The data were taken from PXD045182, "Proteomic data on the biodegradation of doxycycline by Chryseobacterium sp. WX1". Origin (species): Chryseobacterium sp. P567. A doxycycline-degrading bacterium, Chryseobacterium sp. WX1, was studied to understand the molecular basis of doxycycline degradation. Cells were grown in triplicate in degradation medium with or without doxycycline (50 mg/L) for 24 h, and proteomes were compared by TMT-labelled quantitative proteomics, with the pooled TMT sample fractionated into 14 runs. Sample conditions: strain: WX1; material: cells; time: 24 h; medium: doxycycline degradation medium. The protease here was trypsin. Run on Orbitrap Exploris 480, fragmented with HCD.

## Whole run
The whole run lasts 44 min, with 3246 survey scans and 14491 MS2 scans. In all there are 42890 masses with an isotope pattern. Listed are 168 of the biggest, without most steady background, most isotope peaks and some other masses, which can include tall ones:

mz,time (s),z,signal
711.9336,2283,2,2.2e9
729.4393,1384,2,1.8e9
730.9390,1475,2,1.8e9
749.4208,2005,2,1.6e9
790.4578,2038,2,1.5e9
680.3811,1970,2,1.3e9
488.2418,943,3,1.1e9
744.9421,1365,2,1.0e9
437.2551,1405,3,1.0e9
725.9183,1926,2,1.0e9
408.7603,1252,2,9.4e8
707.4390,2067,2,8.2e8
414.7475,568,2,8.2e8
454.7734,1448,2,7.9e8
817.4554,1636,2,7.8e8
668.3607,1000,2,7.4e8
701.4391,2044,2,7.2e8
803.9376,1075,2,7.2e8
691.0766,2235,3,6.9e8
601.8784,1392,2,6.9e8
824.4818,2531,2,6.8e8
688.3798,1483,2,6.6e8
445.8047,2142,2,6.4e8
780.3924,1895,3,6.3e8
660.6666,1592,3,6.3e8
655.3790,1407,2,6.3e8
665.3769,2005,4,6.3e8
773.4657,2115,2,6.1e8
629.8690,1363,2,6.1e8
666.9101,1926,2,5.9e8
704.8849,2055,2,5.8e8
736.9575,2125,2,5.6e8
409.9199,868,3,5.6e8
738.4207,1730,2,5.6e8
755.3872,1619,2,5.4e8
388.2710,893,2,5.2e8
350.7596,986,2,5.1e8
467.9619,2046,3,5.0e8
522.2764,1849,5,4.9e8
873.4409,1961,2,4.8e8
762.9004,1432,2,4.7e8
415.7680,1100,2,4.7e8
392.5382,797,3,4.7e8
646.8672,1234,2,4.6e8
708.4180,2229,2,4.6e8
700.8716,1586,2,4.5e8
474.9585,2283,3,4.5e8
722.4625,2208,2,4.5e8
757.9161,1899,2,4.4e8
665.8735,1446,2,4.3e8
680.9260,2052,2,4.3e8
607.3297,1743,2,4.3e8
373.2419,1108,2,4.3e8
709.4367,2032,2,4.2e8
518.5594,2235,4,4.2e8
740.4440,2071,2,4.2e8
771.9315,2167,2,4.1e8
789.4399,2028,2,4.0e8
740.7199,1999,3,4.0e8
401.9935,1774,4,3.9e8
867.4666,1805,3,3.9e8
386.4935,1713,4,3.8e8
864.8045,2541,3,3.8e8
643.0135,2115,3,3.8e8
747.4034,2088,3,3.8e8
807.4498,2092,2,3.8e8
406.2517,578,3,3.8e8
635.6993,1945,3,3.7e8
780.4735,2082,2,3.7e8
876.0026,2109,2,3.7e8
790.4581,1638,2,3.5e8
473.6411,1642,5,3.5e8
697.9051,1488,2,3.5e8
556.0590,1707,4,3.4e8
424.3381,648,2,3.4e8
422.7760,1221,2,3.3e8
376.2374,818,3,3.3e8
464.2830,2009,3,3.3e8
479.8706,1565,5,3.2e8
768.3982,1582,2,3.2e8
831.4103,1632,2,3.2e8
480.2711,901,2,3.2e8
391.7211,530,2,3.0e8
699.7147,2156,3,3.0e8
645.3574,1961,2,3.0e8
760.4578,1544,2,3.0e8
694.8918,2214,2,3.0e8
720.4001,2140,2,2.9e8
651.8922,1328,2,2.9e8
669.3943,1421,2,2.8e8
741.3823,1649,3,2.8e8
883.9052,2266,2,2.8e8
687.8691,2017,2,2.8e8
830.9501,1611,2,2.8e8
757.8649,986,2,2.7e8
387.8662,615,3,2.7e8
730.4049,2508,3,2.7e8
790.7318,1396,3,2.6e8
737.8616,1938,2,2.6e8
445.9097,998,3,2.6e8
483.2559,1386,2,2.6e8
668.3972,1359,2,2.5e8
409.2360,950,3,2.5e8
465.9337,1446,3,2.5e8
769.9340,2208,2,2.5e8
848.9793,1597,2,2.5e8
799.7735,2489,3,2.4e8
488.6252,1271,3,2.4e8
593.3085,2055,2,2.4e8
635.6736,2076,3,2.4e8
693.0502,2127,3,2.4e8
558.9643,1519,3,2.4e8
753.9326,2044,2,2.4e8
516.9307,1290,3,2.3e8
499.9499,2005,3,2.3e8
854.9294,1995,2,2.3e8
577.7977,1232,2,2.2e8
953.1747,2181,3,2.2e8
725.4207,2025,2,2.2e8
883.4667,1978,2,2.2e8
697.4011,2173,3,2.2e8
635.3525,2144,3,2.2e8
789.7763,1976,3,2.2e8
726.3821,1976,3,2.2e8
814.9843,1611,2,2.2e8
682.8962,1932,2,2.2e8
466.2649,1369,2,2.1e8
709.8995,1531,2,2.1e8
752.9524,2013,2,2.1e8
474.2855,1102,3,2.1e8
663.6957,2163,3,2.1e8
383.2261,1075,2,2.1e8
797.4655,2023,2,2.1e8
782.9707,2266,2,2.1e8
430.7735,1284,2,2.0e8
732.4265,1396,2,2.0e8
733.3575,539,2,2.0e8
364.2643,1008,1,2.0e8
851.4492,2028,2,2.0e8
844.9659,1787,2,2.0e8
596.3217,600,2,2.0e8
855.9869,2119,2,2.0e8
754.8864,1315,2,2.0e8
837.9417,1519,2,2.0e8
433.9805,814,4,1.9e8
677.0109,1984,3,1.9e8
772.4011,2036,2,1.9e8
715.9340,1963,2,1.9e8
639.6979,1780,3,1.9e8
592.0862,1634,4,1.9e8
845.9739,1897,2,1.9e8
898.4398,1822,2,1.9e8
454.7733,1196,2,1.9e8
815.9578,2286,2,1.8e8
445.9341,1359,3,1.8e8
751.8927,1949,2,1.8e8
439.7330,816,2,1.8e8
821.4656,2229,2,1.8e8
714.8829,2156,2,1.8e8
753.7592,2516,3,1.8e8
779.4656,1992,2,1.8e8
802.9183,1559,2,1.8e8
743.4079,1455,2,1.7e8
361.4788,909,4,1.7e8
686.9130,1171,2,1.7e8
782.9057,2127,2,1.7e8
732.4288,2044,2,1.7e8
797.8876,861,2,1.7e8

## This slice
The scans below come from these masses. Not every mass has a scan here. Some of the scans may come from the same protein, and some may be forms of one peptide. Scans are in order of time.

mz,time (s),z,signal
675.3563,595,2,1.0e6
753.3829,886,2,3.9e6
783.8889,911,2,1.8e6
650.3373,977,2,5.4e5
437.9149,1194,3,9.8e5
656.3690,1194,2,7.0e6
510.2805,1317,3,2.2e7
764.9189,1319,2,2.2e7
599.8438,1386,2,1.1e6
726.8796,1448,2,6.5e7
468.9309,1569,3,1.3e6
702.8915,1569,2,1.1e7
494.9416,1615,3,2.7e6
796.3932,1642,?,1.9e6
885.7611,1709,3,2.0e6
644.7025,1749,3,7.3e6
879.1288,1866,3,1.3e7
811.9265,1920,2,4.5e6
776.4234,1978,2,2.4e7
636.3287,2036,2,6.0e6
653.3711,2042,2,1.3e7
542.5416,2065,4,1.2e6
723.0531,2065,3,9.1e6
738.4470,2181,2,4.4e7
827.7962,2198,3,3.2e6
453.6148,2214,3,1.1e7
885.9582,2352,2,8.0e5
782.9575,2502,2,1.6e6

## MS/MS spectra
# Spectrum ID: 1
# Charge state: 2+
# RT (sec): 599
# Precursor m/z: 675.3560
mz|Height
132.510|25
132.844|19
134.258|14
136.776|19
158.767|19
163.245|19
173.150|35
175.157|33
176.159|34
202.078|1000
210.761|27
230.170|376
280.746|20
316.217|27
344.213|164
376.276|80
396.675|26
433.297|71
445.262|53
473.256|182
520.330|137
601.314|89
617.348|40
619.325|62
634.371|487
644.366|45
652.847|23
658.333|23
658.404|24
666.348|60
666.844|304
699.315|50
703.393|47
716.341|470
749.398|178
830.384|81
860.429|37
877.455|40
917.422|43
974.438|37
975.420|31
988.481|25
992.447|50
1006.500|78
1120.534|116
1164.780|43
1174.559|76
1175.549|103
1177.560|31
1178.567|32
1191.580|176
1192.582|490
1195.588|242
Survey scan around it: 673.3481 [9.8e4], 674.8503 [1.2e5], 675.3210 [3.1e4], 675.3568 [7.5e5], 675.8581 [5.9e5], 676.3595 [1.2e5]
Best candidate: [TMT6plex]-NEQN[Deamidated]NSGK[TMT6plex] 99%
Annotation: cleaved tag = 230.170; a(1) = 316.217; b(1) = 344.213; y(1) = 376.276; y(2) = 433.297; a(2) = 445.262; b(2) = 473.256; y(3) = 520.330; b(3) = 601.314; y(4)-NH3 = 617.348; y(4) = 634.371; precursor-H2O(2+) = 666.348; precursor-NH3(2+) = 666.844; b(4)-NH3 = 699.315; b(4) = 716.341; y(5) = 749.398; b(5) = 830.384; y(6)-NH3 = 860.429; y(6) = 877.455; b(6) = 917.422; b(7) = 974.438; y(7)-H2O = 988.481; y(7) = 1006.500

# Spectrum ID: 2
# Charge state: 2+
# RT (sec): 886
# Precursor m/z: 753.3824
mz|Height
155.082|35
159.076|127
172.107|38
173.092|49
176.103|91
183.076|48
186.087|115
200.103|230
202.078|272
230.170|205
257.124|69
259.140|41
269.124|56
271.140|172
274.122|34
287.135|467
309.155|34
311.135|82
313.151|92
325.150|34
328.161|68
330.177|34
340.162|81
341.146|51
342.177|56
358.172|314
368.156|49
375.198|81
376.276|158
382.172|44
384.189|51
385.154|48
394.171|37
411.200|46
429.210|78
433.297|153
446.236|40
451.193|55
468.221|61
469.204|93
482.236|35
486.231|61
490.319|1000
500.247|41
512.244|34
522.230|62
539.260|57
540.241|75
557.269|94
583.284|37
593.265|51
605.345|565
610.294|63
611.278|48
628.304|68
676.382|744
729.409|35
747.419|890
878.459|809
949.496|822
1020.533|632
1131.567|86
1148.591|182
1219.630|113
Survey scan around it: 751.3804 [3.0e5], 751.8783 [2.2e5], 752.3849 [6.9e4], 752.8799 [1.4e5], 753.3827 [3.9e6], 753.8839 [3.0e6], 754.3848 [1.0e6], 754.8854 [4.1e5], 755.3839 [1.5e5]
Best candidate: TGQAQAAMAADGGK[TMT6plex] 99%
Annotation: b(2) = 159.076; internal QA-CO = 172.107; internal GQ = 186.087; internal QA = 200.103; cleaved tag = 230.170; internal GQA = 257.124; a(3) = 259.140; b(3)-H2O = 269.124; internal AQA = 271.140; internal AAM = 274.122; b(3) = 287.135; internal QAQ = 328.161; a(4) = 330.177; b(4)-H2O = 340.162; b(4)-NH3 = 341.146; internal AQAA = 342.177; b(4) = 358.172; y(1) = 376.276; y(2) = 433.297; b(5)-H2O = 468.221; b(5)-NH3 = 469.204; b(5) = 486.231; y(3) = 490.319; b(6)-H2O = 539.260; b(6)-NH3 = 540.241; b(6) = 557.269; y(4) = 605.345; b(7)-H2O = 610.294; b(7)-NH3 = 611.278; b(7) = 628.304; y(5) = 676.382; y(6)-H2O = 729.409; y(6) = 747.419; y(7) = 878.459; y(8) = 949.496; y(9) = 1020.533; y(10)-NH3 = 1131.567; y(10) = 1148.591; y(11) = 1219.630

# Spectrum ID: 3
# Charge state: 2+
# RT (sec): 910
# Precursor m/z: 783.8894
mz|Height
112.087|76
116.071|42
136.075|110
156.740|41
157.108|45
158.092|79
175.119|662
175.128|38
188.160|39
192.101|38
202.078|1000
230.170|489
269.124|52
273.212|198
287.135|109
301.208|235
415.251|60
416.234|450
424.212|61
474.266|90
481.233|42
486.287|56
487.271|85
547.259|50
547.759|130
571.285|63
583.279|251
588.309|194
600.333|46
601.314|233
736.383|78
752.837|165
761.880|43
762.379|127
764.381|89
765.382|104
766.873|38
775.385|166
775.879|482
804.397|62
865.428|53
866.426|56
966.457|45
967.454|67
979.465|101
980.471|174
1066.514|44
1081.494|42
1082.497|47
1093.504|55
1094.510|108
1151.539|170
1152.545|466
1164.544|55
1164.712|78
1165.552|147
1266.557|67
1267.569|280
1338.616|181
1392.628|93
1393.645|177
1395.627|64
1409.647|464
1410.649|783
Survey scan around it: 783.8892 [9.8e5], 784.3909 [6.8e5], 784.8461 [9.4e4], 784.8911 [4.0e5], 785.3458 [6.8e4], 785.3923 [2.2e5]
Best candidate: [TMT6plex]-AN[Deamidated]ANYTNNAVER 90%; [TMT6plex]-ANAN[Deamidated]YTNNAVER 10%
Annotation, assuming the first: Imm-R-NH3 = 112.087; Imm-Y = 136.075; y(1)-H2O = 157.108; y(1)-NH3 = 158.092; y(1) = 175.119; cleaved tag = 230.170; a(1) = 273.212; y(2)-NH3 = 287.135; b(1) = 301.208; b(2) = 416.234; y(4) = 474.266; b(3) = 487.271; y(5)-NH3 = 571.285; y(5) = 588.309; b(4) = 601.314; a(5) = 736.383; b(5) = 764.381; precursor-NH3(2+) = 775.385; b(6) = 865.428; b(6)+i = 866.426; y(8) = 966.457; b(7) = 979.465; b(8) = 1093.504; y(10) = 1151.539; b(9) = 1164.544; y(11) = 1266.557

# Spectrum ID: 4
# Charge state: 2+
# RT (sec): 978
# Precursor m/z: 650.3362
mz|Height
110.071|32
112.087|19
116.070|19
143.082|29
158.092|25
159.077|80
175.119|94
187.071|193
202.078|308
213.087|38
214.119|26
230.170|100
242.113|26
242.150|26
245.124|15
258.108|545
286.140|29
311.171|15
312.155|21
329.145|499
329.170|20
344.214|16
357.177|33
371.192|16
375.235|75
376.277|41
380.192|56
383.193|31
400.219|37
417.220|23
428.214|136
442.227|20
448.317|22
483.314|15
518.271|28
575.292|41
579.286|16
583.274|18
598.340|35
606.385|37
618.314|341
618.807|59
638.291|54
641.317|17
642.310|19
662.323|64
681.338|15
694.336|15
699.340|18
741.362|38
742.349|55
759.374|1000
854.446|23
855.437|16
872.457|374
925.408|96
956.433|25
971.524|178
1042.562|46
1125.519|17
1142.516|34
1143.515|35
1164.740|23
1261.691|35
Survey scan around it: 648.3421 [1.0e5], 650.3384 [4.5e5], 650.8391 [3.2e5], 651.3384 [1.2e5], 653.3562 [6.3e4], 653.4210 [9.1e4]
Best candidate: DAAAVLPSGTGGQR 99%
Annotation: Imm-R-NH3 = 112.087; internal AA = 143.082; y(1)-NH3 = 158.092; a(2) = 159.077; y(1) = 175.119; b(2) = 187.071; internal AAA = 214.119; internal PSG = 242.113; internal AAV = 242.150; b(3) = 258.108; b(4) = 329.145; y(8)(2+) = 380.192; a(5) = 400.219; y(4) = 417.220; b(5) = 428.214; y(5) = 518.271; y(6) = 575.292; y(7) = 662.323; y(8)-H2O = 741.362; y(8)-NH3 = 742.349; y(8) = 759.374; y(9)-H2O = 854.446; y(9)-NH3 = 855.437; y(9) = 872.457; y(10) = 971.524; y(11) = 1042.562

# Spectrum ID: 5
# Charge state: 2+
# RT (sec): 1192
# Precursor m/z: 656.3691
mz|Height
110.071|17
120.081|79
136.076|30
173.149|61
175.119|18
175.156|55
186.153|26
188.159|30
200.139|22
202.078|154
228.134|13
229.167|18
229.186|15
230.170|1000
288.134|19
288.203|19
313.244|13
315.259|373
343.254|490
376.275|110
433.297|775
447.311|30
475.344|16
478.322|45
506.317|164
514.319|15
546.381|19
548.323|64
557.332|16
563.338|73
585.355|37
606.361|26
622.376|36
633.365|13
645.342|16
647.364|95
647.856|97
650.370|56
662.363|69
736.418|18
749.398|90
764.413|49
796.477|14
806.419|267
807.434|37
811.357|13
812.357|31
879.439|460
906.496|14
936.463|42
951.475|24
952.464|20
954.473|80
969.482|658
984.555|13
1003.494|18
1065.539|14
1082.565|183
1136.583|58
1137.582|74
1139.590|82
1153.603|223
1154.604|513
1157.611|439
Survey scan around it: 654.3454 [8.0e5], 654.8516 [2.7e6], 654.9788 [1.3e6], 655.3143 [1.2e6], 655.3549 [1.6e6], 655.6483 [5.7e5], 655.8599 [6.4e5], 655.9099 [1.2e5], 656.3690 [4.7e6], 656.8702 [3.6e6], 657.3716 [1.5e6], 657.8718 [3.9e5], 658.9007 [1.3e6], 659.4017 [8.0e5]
Best candidate: [TMT6plex]-IYGSNDGK[TMT6plex] 99%
Annotation: Imm-Y = 136.076; cleaved tag = 230.170; a(1) = 315.259; b(1) = 343.254; y(1) = 376.275; y(2) = 433.297; a(2) = 478.322; b(2) = 506.317; y(3) = 548.323; b(3) = 563.338; a(4) = 622.376; y(4)-NH3 = 645.342; precursor-H2O(2+) = 647.364; precursor-NH3(2+) = 647.856; b(4) = 650.370; y(4) = 662.363; a(5) = 736.418; y(5) = 749.398; b(5) = 764.413; y(6) = 806.419; b(6) = 879.439; b(7) = 936.463; y(7)-H2O = 951.475; y(7)-NH3 = 952.464; y(7) = 969.482

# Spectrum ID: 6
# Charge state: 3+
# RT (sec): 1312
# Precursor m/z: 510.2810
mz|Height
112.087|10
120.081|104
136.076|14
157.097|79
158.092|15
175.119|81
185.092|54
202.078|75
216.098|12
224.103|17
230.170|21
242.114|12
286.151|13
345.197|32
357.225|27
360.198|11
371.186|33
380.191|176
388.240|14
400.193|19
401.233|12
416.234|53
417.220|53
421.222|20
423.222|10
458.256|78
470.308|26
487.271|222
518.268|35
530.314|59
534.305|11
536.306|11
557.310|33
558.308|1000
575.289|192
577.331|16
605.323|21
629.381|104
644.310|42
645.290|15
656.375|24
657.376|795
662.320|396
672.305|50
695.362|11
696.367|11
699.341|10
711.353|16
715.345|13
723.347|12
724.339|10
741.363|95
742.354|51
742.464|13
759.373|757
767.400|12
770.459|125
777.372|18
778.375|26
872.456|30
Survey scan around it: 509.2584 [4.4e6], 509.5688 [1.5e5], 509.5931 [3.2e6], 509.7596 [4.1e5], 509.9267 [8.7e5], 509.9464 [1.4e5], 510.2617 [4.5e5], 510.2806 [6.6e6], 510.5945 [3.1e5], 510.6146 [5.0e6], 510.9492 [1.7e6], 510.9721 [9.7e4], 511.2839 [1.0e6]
Against scan 4, this peptide measures about 229.16 Da heavier. The peaks in common include that scan's y(1), y(4), y(5), y(6), y(7), y(8), y(8)(2+) and y(9). Moved by the same mass: that scan's b(2) to 416.234, b(3) to 487.271, b(4) to 558.308, b(5) to 657.376.
Best candidate: [TMT6plex]-DAAAVLPSGTGGQR 99%
Annotation: Imm-R-NH3 = 112.087; internal PS-CO = 157.097; y(1)-NH3 = 158.092; y(1) = 175.119; internal PS = 185.092; internal GTG = 216.098; internal PSG-H2O = 224.103; cleaved tag = 230.170; internal PSG = 242.114; y(2)-NH3 = 286.151; b(1) = 345.197; y(3) = 360.198; y(8)-H2O(2+) = 371.186; y(8)(2+) = 380.191; a(2) = 388.240; y(4)-NH3 = 400.193; b(2) = 416.234; y(4) = 417.220; b(3) = 487.271; y(5) = 518.268; a(4) = 530.314; b(4) = 558.308; y(6) = 575.289; a(5) = 629.381; y(7)-H2O = 644.310; y(7)-NH3 = 645.290; b(5) = 657.376; y(7) = 662.320; y(8)-H2O = 741.363; y(8)-NH3 = 742.354; a(6) = 742.464; y(8) = 759.373; b(6) = 770.459; y(9) = 872.456

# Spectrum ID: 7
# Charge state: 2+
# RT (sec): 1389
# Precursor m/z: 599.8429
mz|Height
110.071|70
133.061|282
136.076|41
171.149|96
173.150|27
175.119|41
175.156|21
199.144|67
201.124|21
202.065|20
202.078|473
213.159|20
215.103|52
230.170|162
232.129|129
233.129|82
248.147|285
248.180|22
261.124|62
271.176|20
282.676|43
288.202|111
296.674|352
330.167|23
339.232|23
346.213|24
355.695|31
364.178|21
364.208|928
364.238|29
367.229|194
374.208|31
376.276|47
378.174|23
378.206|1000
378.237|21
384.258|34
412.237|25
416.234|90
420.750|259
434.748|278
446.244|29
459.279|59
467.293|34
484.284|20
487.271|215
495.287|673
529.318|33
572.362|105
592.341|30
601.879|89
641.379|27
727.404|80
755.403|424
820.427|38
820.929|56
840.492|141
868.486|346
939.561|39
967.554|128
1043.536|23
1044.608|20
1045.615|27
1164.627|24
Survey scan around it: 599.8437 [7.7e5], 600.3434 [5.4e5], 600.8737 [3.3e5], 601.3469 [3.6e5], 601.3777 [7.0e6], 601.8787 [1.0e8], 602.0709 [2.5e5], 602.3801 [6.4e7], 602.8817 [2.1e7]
Best candidate: no reliable match

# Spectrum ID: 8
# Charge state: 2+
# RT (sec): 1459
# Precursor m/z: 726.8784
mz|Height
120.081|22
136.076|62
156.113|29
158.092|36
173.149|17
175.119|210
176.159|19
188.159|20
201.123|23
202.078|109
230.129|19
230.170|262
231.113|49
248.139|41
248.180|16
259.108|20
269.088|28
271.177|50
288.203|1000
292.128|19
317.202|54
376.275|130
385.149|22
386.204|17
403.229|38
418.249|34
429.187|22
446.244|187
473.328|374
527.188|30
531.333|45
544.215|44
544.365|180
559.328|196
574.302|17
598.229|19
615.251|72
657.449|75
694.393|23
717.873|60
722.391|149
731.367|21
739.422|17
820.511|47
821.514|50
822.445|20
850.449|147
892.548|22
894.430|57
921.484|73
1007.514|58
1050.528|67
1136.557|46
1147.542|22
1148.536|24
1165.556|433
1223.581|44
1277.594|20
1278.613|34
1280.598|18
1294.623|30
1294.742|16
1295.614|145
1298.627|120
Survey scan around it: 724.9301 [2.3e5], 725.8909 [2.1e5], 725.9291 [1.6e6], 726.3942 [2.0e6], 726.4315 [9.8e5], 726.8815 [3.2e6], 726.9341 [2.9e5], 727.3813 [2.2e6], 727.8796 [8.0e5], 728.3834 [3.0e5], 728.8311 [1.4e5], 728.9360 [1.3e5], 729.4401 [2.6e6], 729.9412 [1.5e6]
Best candidate: [TMT6plex]-SEIYQAEDIR 99%
Annotation: Imm-Y = 136.076; y(1)-NH3 = 158.092; y(1) = 175.119; cleaved tag = 230.170; y(2)-NH3 = 271.177; y(2) = 288.203; internal YQ = 292.128; b(1) = 317.202; y(3)-NH3 = 386.204; y(3) = 403.229; a(2) = 418.249; b(2) = 446.244; a(3) = 531.333; b(3) = 559.328; a(4) = 694.393; precursor-H2O(2+) = 717.873; b(4) = 722.391; y(6) = 731.367; b(5) = 850.449; y(7) = 894.430; b(6) = 921.484; y(8) = 1007.514; b(7) = 1050.528; y(9) = 1136.557; b(8)-H2O = 1147.542; b(8)-NH3 = 1148.536; b(8) = 1165.556

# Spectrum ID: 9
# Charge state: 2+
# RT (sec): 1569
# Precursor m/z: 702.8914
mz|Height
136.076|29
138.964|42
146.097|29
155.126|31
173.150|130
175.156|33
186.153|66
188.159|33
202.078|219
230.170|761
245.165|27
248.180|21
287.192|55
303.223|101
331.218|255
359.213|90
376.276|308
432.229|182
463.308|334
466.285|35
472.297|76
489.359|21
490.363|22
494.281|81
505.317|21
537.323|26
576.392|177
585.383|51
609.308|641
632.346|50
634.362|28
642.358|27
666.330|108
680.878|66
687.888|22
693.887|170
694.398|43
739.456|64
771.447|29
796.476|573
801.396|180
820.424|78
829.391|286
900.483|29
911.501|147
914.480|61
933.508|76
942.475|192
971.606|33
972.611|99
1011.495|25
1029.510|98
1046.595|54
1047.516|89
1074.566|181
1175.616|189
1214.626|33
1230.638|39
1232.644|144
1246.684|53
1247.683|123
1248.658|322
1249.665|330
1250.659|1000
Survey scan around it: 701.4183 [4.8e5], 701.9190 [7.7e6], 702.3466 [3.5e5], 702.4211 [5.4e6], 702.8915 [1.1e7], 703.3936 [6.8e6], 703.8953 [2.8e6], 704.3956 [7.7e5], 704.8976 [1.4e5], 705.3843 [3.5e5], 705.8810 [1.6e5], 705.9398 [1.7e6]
Best candidate: [TMT6plex]-TYDGYISK[TMT6plex] 99%
Annotation: Imm-Y = 136.076; cleaved tag = 230.170; a(1) = 303.223; b(1) = 331.218; y(1) = 376.276; y(2) = 463.308; a(2) = 466.285; b(2) = 494.281; y(3) = 576.392; b(3) = 609.308; b(4) = 666.330; precursor-H2O(2+) = 693.887; y(4) = 739.456; y(5) = 796.476; a(5) = 801.396; b(5) = 829.391; y(6) = 911.501; a(6) = 914.480; b(6) = 942.475; b(7)-H2O = 1011.495; b(7) = 1029.510; y(7) = 1074.566

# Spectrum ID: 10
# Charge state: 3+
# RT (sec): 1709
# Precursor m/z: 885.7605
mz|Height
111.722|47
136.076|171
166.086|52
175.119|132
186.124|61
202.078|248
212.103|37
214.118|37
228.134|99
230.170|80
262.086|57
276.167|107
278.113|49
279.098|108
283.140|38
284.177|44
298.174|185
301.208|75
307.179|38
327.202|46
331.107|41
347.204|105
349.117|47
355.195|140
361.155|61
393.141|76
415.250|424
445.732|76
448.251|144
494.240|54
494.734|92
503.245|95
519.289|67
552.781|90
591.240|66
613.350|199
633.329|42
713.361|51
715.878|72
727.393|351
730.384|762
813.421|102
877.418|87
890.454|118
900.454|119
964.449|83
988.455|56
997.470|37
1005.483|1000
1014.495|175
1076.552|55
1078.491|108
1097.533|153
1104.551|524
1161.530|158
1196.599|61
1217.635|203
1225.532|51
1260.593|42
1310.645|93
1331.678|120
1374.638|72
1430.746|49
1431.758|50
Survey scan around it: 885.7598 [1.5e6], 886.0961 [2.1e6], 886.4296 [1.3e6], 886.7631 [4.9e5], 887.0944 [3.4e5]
Best candidate: [TMT6plex]-ANPTNYDVINVM[Oxidation]NSM[Oxidation]PNATATR 99%
Annotation: Imm-Y = 136.076; y(1) = 175.119; internal NV-CO = 186.124; internal NP = 212.103; internal NV = 214.118; internal IN = 228.134; cleaved tag = 230.170; internal M[Oxidation]N = 262.086; y(2) = 276.167; internal NY = 278.113; internal YD = 279.098; internal PNA = 283.140; b(1) = 301.208; internal VIN = 327.202; internal M[Oxidation]NS-H2O = 331.107; y(3) = 347.204; internal M[Oxidation]NS = 349.117; internal NVM[Oxidation] = 361.155; internal NYD = 393.141; b(2) = 415.250; y(4) = 448.251; y(5) = 519.289; internal PTNYD = 591.240; b(4) = 613.350; y(6) = 633.329; y(7)-NH3 = 713.361; b(5) = 727.393; y(7) = 730.384; y(8)-CH4SO = 813.421; y(8) = 877.418; b(6) = 890.454; y(9)-CH4SO = 900.454; y(9) = 964.449; b(7)-NH3 = 988.455; b(7) = 1005.483; y(10)-CH4SO = 1014.495; a(8) = 1076.552; y(10) = 1078.491; b(8) = 1104.551; y(11)-CH4SO = 1161.530; b(9) = 1217.635; y(11) = 1225.532; y(12)-CH4SO = 1260.593; b(10) = 1331.678; y(13)-CH4SO = 1374.638; b(11) = 1430.746; b(11)+i = 1431.758

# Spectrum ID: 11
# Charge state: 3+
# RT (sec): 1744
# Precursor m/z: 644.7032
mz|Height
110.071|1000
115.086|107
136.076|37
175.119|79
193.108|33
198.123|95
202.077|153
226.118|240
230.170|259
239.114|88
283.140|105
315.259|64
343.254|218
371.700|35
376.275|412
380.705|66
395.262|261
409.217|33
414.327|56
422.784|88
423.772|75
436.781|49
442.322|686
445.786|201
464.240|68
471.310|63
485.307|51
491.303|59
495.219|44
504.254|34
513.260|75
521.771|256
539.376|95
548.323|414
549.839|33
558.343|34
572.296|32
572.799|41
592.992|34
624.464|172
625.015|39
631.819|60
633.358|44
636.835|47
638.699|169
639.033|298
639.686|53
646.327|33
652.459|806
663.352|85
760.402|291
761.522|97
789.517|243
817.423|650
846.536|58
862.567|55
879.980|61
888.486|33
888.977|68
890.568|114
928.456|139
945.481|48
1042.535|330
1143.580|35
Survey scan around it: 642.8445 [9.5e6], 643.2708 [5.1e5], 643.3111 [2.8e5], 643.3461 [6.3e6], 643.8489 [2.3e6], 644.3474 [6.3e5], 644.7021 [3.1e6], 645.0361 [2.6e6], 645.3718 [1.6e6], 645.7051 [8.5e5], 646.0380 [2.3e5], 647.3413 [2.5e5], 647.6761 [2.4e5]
Best candidate: [TMT6plex]-LVPIHTPQGPDGDK[TMT6plex] 99%
Annotation: Imm-H = 110.071; internal PQ-CO = 198.123; internal PQ = 226.118; cleaved tag = 230.170; internal HT = 239.114; internal PQG = 283.140; a(1) = 315.259; b(1) = 343.254; y(5)-H2O(2+) = 371.700; y(1) = 376.275; y(5)(2+) = 380.705; b(5)(2+) = 395.262; y(6)(2+) = 409.217; a(2) = 414.327; b(6)-H2O(2+) = 436.781; b(2) = 442.322; b(6)(2+) = 445.786; y(7)-H2O(2+) = 464.240; b(7)-H2O(2+) = 485.307; y(2) = 491.303; internal PQGPD = 495.219; y(8)-NH3(2+) = 513.260; y(8)(2+) = 521.771; b(3) = 539.376; y(3) = 548.323; b(8)(2+) = 558.343; y(9)(2+) = 572.296; y(9)(2+)+i = 572.799; a(4) = 624.464; y(10)-H2O(2+) = 631.819; precursor-H2O(3+) = 638.699; precursor-NH3(3+) = 639.033; y(4)-NH3 = 646.327; b(4) = 652.459; y(4) = 663.352; y(5) = 760.402; a(5) = 761.522; b(5) = 789.517; y(6) = 817.423; a(6) = 862.567; b(6) = 890.568; y(7)-NH3 = 928.456; y(7) = 945.481; y(8) = 1042.535; y(9) = 1143.580

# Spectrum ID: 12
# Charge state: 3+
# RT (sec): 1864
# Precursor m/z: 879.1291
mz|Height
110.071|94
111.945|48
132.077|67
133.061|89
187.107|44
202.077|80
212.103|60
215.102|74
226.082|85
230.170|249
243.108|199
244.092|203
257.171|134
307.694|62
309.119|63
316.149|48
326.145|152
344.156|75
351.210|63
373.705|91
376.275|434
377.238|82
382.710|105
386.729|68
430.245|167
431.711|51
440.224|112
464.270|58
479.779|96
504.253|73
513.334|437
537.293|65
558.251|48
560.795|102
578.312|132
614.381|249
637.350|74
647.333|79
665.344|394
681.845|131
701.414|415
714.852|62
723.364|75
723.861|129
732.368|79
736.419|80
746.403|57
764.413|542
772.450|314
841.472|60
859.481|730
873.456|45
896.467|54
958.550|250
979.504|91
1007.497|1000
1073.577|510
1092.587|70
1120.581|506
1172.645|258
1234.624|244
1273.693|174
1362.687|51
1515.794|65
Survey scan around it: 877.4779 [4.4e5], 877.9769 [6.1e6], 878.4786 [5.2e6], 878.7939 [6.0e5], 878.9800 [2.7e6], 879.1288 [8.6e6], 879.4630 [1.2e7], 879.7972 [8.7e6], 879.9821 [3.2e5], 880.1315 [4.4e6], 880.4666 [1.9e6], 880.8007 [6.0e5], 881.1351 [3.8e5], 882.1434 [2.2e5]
Best candidate: [TMT6plex]-FSNSVDQINQTVDVSASTHK[TMT6plex] 99%
Annotation: Imm-H = 110.071; internal SV = 187.107; internal VD = 215.102; cleaved tag = 230.170; internal NQ = 243.108; internal DQ = 244.092; y(2)(2+) = 257.171; y(3)(2+) = 307.694; internal TVD = 316.149; internal STH = 326.145; internal NQT = 344.156; y(4)(2+) = 351.210; y(1) = 376.275; b(1) = 377.238; y(5)(2+) = 386.729; y(6)(2+) = 430.245; b(2) = 464.270; y(7)(2+) = 479.779; y(2) = 513.334; y(8)(2+) = 537.293; b(3) = 578.312; y(3) = 614.381; y(10)(2+) = 637.350; b(4)-H2O = 647.333; b(4) = 665.344; y(4) = 701.414; a(5) = 736.419; b(5)-H2O = 746.403; b(5) = 764.413; y(5) = 772.450; y(6)-H2O = 841.472; y(6) = 859.481; precursor-NH3(3+) = 873.456; y(7) = 958.550; a(7) = 979.504; b(7) = 1007.497; y(8) = 1073.577; a(8) = 1092.587; b(8) = 1120.581; y(9) = 1172.645; b(9) = 1234.624; y(10) = 1273.693; b(10) = 1362.687; y(12) = 1515.794

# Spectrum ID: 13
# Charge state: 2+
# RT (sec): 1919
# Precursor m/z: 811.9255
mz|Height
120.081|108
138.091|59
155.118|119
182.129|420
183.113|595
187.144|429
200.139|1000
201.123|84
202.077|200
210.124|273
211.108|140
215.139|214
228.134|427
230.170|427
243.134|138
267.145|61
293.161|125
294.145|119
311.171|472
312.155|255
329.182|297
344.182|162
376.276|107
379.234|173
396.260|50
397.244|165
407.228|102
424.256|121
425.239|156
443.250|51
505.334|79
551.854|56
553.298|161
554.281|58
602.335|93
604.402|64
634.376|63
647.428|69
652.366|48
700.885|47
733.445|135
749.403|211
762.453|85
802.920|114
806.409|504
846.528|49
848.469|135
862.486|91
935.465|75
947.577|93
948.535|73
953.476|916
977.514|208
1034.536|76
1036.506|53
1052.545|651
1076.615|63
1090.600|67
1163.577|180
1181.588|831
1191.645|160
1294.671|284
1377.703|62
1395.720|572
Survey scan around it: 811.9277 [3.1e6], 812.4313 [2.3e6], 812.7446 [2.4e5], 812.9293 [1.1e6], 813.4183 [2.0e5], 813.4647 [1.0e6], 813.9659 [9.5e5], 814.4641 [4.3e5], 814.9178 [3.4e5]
Best candidate: QVTIEVFK[TMT6plex]EDGE 99%
Annotation: Imm-F = 120.081; internal VT-H2O = 183.113; internal TI-CO = 187.144; a(2) = 200.139; internal VT = 201.123; b(2)-H2O = 210.124; b(2)-NH3 = 211.108; internal TI = 215.139; b(2) = 228.134; cleaved tag = 230.170; internal IE = 243.134; b(3)-H2O = 311.171; b(3)-NH3 = 312.155; b(3) = 329.182; internal TIE = 344.182; b(4)-H2O = 424.256; b(4)-NH3 = 425.239; internal VTIE = 443.250; internal FK[TMT6plex] = 505.334; b(5)-H2O = 553.298; b(5)-NH3 = 554.281; internal K[TMT6plex]ED = 602.335; internal VFK[TMT6plex] = 604.402; internal FK[TMT6plex]E = 634.376; b(10)-H2O(2+) = 700.885; internal EVFK[TMT6plex] = 733.445; internal FK[TMT6plex]ED = 749.403; precursor-H2O(2+) = 802.920; y(5) = 806.409; y(6)-H2O = 935.465; y(6) = 953.476; y(7)-H2O = 1034.536; y(7) = 1052.545; y(8)-H2O = 1163.577; y(8) = 1181.588; y(9) = 1294.671; y(10)-H2O = 1377.703; y(10) = 1395.720

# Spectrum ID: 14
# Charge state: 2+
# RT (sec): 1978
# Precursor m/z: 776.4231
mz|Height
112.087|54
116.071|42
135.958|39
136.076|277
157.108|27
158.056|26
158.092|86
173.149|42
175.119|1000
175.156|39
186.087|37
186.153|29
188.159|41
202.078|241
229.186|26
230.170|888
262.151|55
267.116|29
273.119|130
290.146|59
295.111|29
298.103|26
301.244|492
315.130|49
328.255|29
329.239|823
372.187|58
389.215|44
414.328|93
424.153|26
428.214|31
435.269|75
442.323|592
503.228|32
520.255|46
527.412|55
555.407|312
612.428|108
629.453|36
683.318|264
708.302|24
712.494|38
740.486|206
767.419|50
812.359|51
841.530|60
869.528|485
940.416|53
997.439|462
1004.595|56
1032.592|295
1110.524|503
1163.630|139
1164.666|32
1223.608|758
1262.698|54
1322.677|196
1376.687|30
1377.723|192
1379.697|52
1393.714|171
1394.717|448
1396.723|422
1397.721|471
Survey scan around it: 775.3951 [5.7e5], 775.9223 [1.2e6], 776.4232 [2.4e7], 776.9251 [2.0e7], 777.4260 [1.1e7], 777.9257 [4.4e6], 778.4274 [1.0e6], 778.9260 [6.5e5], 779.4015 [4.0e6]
Best candidate: [TMT6plex]-VIIGQEYMVDR 99%
Annotation: Imm-R-NH3 = 112.087; Imm-Y = 136.076; y(1)-H2O = 157.108; y(1)-NH3 = 158.092; y(1) = 175.119; internal GQ = 186.087; cleaved tag = 230.170; internal YM-CO = 267.116; y(2)-NH3 = 273.119; y(2) = 290.146; internal YM = 295.111; a(1) = 301.244; internal GQE = 315.130; b(1) = 329.239; y(3)-NH3 = 372.187; y(3) = 389.215; a(2) = 414.328; internal EYM = 424.153; internal IGQE = 428.214; b(2) = 442.323; y(4)-NH3 = 503.228; y(4) = 520.255; a(3) = 527.412; b(3) = 555.407; b(4) = 612.428; y(5) = 683.318; a(5) = 712.494; b(5) = 740.486; precursor-H2O(2+) = 767.419; y(6) = 812.359; a(6) = 841.530; b(6) = 869.528; y(7) = 940.416; y(8) = 997.439; a(7) = 1004.595; b(7) = 1032.592; y(9) = 1110.524; b(8) = 1163.630; y(10) = 1223.608; b(9) = 1262.698; b(10) = 1377.723

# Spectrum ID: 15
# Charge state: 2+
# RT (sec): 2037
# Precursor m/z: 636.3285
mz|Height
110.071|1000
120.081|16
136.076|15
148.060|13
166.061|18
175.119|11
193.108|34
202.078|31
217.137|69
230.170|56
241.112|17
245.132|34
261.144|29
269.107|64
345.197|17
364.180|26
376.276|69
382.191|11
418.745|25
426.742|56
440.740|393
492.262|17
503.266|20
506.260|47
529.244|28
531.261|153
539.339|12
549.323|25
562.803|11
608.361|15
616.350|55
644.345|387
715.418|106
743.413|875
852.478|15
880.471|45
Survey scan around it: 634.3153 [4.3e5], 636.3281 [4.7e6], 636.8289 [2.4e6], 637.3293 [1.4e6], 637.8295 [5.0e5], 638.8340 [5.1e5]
Best candidate: [TMT6plex]-DGELVHMLE 99%
Annotation: Imm-H = 110.071; y(1) = 148.060; internal ML-CO = 217.137; cleaved tag = 230.170; internal HM-CO = 241.112; internal ML = 245.132; y(2) = 261.144; internal HM = 269.107; b(1) = 345.197; internal HML = 382.191; b(6)(2+) = 440.740; a(3) = 503.266; b(7)(2+) = 506.260; y(4) = 529.244; b(3) = 531.261; b(8)(2+) = 562.803; a(4) = 616.350; b(4) = 644.345; a(5) = 715.418; b(5) = 743.413; a(6) = 852.478; b(6) = 880.471

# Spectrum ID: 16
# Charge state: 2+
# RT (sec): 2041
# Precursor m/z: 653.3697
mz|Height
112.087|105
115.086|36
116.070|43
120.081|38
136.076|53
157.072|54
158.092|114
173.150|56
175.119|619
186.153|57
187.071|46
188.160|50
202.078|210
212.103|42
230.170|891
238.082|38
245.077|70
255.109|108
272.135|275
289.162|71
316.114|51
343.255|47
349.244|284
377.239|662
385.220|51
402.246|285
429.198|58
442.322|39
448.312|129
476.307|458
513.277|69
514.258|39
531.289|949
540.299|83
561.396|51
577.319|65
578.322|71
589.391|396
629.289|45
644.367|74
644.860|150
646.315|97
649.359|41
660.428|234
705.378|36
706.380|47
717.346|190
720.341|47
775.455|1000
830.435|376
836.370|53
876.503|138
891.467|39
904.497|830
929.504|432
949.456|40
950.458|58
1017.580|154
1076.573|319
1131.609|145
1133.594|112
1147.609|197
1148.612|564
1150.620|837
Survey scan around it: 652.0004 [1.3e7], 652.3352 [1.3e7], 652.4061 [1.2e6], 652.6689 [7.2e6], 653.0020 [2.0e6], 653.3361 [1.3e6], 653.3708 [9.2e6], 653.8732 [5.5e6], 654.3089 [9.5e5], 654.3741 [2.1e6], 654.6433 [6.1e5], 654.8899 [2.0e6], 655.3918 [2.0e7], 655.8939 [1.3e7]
Best candidate: [TMT6plex]-FVLADEINR 99%
Annotation: Imm-R-NH3 = 112.087; Imm-F = 120.081; y(1)-NH3 = 158.092; y(1) = 175.119; internal AD = 187.071; cleaved tag = 230.170; internal DE = 245.077; y(2)-NH3 = 272.135; y(2) = 289.162; internal ADE = 316.114; a(1) = 349.244; b(1) = 377.239; y(3)-NH3 = 385.220; y(3) = 402.246; internal LADE = 429.198; a(2) = 448.312; b(2) = 476.307; y(4)-H2O = 513.277; y(4)-NH3 = 514.258; y(4) = 531.289; a(3) = 561.396; b(3) = 589.391; y(5)-NH3 = 629.289; precursor-H2O(2+) = 644.367; precursor-NH3(2+) = 644.860; y(5) = 646.315; b(4) = 660.428; y(6) = 717.346; b(5) = 775.455; y(7) = 830.435; a(6) = 876.503; b(6) = 904.497; y(8) = 929.504; b(7) = 1017.580

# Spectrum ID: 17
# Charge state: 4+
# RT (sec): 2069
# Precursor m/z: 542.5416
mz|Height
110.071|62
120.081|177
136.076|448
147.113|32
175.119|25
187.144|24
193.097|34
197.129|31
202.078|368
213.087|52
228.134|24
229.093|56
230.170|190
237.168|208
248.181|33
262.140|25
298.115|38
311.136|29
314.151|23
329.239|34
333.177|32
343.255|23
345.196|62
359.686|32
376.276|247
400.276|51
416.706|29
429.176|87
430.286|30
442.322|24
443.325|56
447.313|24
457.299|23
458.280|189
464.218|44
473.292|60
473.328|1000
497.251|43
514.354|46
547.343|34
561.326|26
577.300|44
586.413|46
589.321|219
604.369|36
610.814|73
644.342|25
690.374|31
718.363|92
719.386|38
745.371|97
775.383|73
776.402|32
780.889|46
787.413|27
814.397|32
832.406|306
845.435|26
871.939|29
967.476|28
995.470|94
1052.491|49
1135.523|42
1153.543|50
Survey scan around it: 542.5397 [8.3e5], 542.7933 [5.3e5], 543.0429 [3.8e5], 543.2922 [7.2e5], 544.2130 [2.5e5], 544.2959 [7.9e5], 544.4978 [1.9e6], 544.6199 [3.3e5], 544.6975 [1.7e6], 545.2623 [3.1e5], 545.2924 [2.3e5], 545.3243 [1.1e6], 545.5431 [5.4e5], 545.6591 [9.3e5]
Best candidate: [TMT6plex]-DLMEGGYGTINNSLPK[TMT6plex] 99%
Annotation: Imm-Y = 136.076; internal IN = 228.134; internal NN = 229.093; cleaved tag = 230.170; y(2)(2+) = 237.168; b(1) = 345.196; y(1) = 376.276; a(2) = 430.286; b(2) = 458.280; y(2) = 473.328; a(3) = 561.326; y(3) = 586.413; b(3) = 589.321; b(4) = 718.363; b(5) = 775.383; b(6)-H2O = 814.397; b(6) = 832.406; a(7) = 967.476; b(7) = 995.470; b(8) = 1052.491; b(9)-H2O = 1135.523; b(9) = 1153.543

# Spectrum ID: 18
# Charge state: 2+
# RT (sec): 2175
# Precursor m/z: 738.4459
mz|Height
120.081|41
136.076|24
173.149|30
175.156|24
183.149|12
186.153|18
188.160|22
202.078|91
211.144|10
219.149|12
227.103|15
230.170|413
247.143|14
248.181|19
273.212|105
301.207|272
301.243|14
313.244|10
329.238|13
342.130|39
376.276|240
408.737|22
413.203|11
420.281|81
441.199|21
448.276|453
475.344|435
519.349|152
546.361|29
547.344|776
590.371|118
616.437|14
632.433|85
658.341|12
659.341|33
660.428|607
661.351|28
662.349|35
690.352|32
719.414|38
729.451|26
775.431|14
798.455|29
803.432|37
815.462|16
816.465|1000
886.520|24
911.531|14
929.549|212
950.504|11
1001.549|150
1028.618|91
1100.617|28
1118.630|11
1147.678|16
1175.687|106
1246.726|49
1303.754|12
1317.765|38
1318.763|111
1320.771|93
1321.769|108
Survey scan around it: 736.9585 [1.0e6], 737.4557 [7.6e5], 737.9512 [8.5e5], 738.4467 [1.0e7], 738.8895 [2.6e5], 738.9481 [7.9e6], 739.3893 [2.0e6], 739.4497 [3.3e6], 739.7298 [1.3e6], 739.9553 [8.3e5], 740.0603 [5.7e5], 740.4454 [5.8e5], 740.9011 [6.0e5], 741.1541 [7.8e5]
Best candidate: [TMT6plex]-AFVIPEDVK[TMT6plex] 99%
Annotation: Imm-F = 120.081; internal IP-CO = 183.149; internal IP = 211.144; internal FV-CO = 219.149; internal PE = 227.103; cleaved tag = 230.170; internal FV = 247.143; a(1) = 273.212; b(1) = 301.207; internal PED = 342.130; y(1) = 376.276; y(5)(2+) = 408.737; a(2) = 420.281; internal PEDV = 441.199; b(2) = 448.276; y(2) = 475.344; a(3) = 519.349; b(3) = 547.344; y(3) = 590.371; a(4) = 632.433; b(4) = 660.428; y(4) = 719.414; y(5)-H2O = 798.455; y(5) = 816.465; b(6) = 886.520; y(6)-H2O = 911.531; y(6) = 929.549; b(7) = 1001.549; y(7) = 1028.618; b(8) = 1100.617; y(8) = 1175.687

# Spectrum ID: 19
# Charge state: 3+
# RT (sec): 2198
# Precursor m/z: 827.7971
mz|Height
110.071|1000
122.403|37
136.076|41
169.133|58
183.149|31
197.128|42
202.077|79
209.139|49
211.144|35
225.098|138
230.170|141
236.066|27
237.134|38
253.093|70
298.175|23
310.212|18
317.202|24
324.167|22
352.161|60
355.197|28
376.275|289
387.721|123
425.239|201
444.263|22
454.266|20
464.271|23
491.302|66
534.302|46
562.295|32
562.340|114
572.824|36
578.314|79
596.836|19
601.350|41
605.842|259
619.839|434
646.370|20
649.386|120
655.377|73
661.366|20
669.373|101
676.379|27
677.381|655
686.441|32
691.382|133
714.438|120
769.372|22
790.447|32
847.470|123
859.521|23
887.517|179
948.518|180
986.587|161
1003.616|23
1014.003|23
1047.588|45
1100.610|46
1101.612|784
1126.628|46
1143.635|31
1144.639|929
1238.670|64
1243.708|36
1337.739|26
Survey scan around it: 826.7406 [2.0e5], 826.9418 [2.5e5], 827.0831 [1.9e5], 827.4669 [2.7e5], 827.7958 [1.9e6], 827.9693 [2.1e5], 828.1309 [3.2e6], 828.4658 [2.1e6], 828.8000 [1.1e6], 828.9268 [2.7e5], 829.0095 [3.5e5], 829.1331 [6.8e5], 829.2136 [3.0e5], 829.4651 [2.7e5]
Best candidate: [TMT6plex]-SFGGVPLVDHVPVTGVEADK[TMT6plex] 99%
Annotation: Imm-H = 110.071; internal VP-CO = 169.133; internal PL-CO = 183.149; internal VP = 197.128; internal HV-CO = 209.139; internal PL = 211.144; internal DH-CO = 225.098; cleaved tag = 230.170; internal HV = 237.134; internal DH = 253.093; internal PVT = 298.175; internal VPL = 310.212; b(1) = 317.202; internal VDH = 352.161; internal PVTG = 355.197; y(1) = 376.275; internal PLVD = 425.239; internal PVTGV = 454.266; b(2) = 464.271; y(2) = 491.302; internal PLVDH = 562.295; y(3) = 562.340; y(9)(2+) = 572.824; b(4) = 578.314; b(10)(2+) = 619.839; a(5) = 649.386; internal PLVDHV = 661.366; b(11)(2+) = 669.373; b(5) = 677.381; y(4) = 691.382; y(5) = 790.447; y(6) = 847.470; a(7) = 859.521; b(7) = 887.517; y(7) = 948.518; b(8) = 986.587; y(8) = 1047.588; b(9) = 1101.612; y(9)-H2O = 1126.628; y(9) = 1144.639; b(10) = 1238.670; y(10) = 1243.708; b(11) = 1337.739

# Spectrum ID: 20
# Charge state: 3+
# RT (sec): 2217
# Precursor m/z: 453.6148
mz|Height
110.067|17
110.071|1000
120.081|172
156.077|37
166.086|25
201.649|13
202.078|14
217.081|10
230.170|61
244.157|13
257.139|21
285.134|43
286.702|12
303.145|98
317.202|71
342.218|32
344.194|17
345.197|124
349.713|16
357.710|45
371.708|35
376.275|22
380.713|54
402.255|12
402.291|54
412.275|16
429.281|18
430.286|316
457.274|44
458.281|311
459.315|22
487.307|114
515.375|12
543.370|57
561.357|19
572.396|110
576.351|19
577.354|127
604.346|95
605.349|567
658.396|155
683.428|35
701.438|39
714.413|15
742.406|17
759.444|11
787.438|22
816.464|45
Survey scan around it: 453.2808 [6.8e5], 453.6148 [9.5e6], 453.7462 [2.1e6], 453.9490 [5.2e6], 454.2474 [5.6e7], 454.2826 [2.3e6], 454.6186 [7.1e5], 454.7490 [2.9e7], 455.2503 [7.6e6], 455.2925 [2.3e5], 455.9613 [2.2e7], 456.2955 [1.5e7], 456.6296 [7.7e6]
Best candidate: [TMT6plex]-SIIDELT[Dehydrated]K[TMT6plex] 90%
Annotation: cleaved tag = 230.170; y(3)(2+) = 286.702; b(1) = 317.202; y(4)-H2O(2+) = 342.218; y(1) = 376.275; a(2) = 402.291; b(2)-H2O = 412.275; b(2) = 430.286; y(2) = 459.315; a(3) = 515.375; b(3) = 543.370; y(3) = 572.396; b(4) = 658.396; y(4)-H2O = 683.428; y(4) = 701.438; a(5) = 759.444; b(5) = 787.438; y(5) = 816.464

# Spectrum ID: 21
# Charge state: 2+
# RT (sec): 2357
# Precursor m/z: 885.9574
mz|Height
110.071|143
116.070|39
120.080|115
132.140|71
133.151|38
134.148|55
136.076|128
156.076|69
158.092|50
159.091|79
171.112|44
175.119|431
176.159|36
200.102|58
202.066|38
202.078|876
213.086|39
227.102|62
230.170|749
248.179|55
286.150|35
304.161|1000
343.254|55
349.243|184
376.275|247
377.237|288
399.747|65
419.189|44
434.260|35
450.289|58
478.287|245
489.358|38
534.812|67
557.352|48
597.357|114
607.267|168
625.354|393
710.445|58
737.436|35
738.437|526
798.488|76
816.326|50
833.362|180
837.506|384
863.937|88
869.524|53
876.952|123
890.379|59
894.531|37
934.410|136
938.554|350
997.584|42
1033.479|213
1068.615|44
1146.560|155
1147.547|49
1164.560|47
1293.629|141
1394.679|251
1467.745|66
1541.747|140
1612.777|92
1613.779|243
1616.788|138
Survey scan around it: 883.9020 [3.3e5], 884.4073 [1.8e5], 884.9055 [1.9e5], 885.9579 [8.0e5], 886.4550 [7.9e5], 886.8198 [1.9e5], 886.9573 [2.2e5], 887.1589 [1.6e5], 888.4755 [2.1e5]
Best candidate: [TMT6plex]-FTFLVTPETSDER 99%
Annotation: Imm-F = 120.080; y(1)-NH3 = 158.092; y(1) = 175.119; internal PE = 227.102; cleaved tag = 230.170; y(2)-H2O = 286.150; y(2) = 304.161; a(1) = 349.243; b(1) = 377.237; y(3) = 419.189; a(2) = 450.289; b(2) = 478.287; a(3) = 597.357; y(5) = 607.267; b(3) = 625.354; a(4) = 710.445; b(4) = 738.437; y(7) = 833.362; b(5) = 837.506; precursor-H2O(2+) = 876.952; y(8) = 934.410; b(6) = 938.554; y(9) = 1033.479; y(10) = 1146.560; y(11) = 1293.629; y(12) = 1394.679; b(11) = 1467.745

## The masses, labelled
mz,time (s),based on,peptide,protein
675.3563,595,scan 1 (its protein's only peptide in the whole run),[TMT6plex]-NEQN[Deamidated]NSGK[TMT6plex],Tetratricopeptide repeat protein (A0A411DJ16) (rests on one peptide)
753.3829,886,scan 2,TGQAQAAMAADGGK[TMT6plex],RagB/SusD family nutrient uptake outer membrane protein (A0A411DIM2)
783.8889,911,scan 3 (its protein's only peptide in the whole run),[TMT6plex]-AN[Deamidated]ANYTNNAVER (site uncertain),Carboxypeptidase regulatory-like domain-containing protein (A0AAD0YV58) (rests on one peptide)
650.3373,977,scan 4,DAAAVLPSGTGGQR,RagB/SusD family nutrient uptake outer membrane protein (A0A411DIM2)
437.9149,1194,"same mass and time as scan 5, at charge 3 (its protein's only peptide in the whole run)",[TMT6plex]-IYGSNDGK[TMT6plex],Xylosidase (A0A411DNC6) (rests on one peptide)
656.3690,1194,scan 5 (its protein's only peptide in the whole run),[TMT6plex]-IYGSNDGK[TMT6plex],Xylosidase (A0A411DNC6) (rests on one peptide)
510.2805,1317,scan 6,[TMT6plex]-DAAAVLPSGTGGQR,RagB/SusD family nutrient uptake outer membrane protein (A0A411DIM2)
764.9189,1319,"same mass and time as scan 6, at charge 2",[TMT6plex]-DAAAVLPSGTGGQR,RagB/SusD family nutrient uptake outer membrane protein (A0A411DIM2)
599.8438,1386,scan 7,unknown,-
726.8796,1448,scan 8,[TMT6plex]-SEIYQAEDIR,MoxR family ATPase (A0A411DJ11)
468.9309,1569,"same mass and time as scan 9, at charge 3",[TMT6plex]-TYDGYISK[TMT6plex],DUF4251 domain-containing protein (A0A411DP49)
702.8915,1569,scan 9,[TMT6plex]-TYDGYISK[TMT6plex],DUF4251 domain-containing protein (A0A411DP49)
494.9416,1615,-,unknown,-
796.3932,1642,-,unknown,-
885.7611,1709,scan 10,[TMT6plex]-ANPTNYDVINVM[Oxidation]NSM[Oxidation]PNATATR,DUF4251 domain-containing protein (A0A411DP49)
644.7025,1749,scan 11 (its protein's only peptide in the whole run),[TMT6plex]-LVPIHTPQGPDGDK[TMT6plex],DUF2723 domain-containing protein (A0A411DN18) (rests on one peptide)
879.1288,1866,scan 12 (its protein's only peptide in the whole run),[TMT6plex]-FSNSVDQINQTVDVSASTHK[TMT6plex],gldL (rests on one peptide)
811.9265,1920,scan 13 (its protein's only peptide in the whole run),QVTIEVFK[TMT6plex]EDGE,Phosphoheptose isomerase (A0A1Z3VY43) (rests on one peptide)
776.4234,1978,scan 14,[TMT6plex]-VIIGQEYMVDR,MoxR family ATPase (A0A411DJ11)
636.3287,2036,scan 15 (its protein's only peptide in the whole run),[TMT6plex]-DGELVHMLE,BrxA/BrxB family bacilliredoxin (A0A1Z3W628) (rests on one peptide)
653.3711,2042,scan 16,[TMT6plex]-FVLADEINR,MoxR family ATPase (A0A411DJ11)
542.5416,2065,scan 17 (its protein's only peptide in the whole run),[TMT6plex]-DLMEGGYGTINNSLPK[TMT6plex],Carboxypeptidase regulatory-like domain-containing protein (A0AAD0YV58) (rests on one peptide)
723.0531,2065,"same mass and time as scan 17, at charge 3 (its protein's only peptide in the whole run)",[TMT6plex]-DLMEGGYGTINNSLPK[TMT6plex],Carboxypeptidase regulatory-like domain-containing protein (A0AAD0YV58) (rests on one peptide)
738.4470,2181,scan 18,[TMT6plex]-AFVIPEDVK[TMT6plex],MoxR family ATPase (A0A411DJ11)
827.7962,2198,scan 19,[TMT6plex]-SFGGVPLVDHVPVTGVEADK[TMT6plex],RagB/SusD family nutrient uptake outer membrane protein (A0A411DIM2)
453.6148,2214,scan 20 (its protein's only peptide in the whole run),[TMT6plex]-SIIDELT[Dehydrated]K[TMT6plex],Riboflavin biosynthesis protein (A0A411DMY9) (rests on one peptide)
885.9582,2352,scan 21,[TMT6plex]-FTFLVTPETSDER,trpA
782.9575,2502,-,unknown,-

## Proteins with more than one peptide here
- Scans 2, 4, 6 and 19: 3 peptides of RagB/SusD family nutrient uptake outer membrane protein (EU348_03055, A0A411DIM2, Chryseobacterium indologenes). These scans cover residues 162-181, 203-216 and 440-453 of its 483 residues.
- Scans 3 and 17: 2 peptides of Carboxypeptidase regulatory-like domain-containing protein (EG352_14745, A0AAD0YV58, Chryseobacterium indologenes). These scans cover residues 173-188 and 338-349 of its 903 residues.
- Scans 8, 14, 16 and 18: 4 peptides of MoxR family ATPase (EU348_03875, A0A411DJ11, Chryseobacterium indologenes). These scans cover residues 2-11, 34-44, 118-126 and 288-296 of its 334 residues.
- Scans 9 and 10: 2 peptides of DUF4251 domain-containing protein (EU348_13425, A0A411DP49, Chryseobacterium indologenes). These scans cover residues 47-68 and 165-172 of its 182 residues.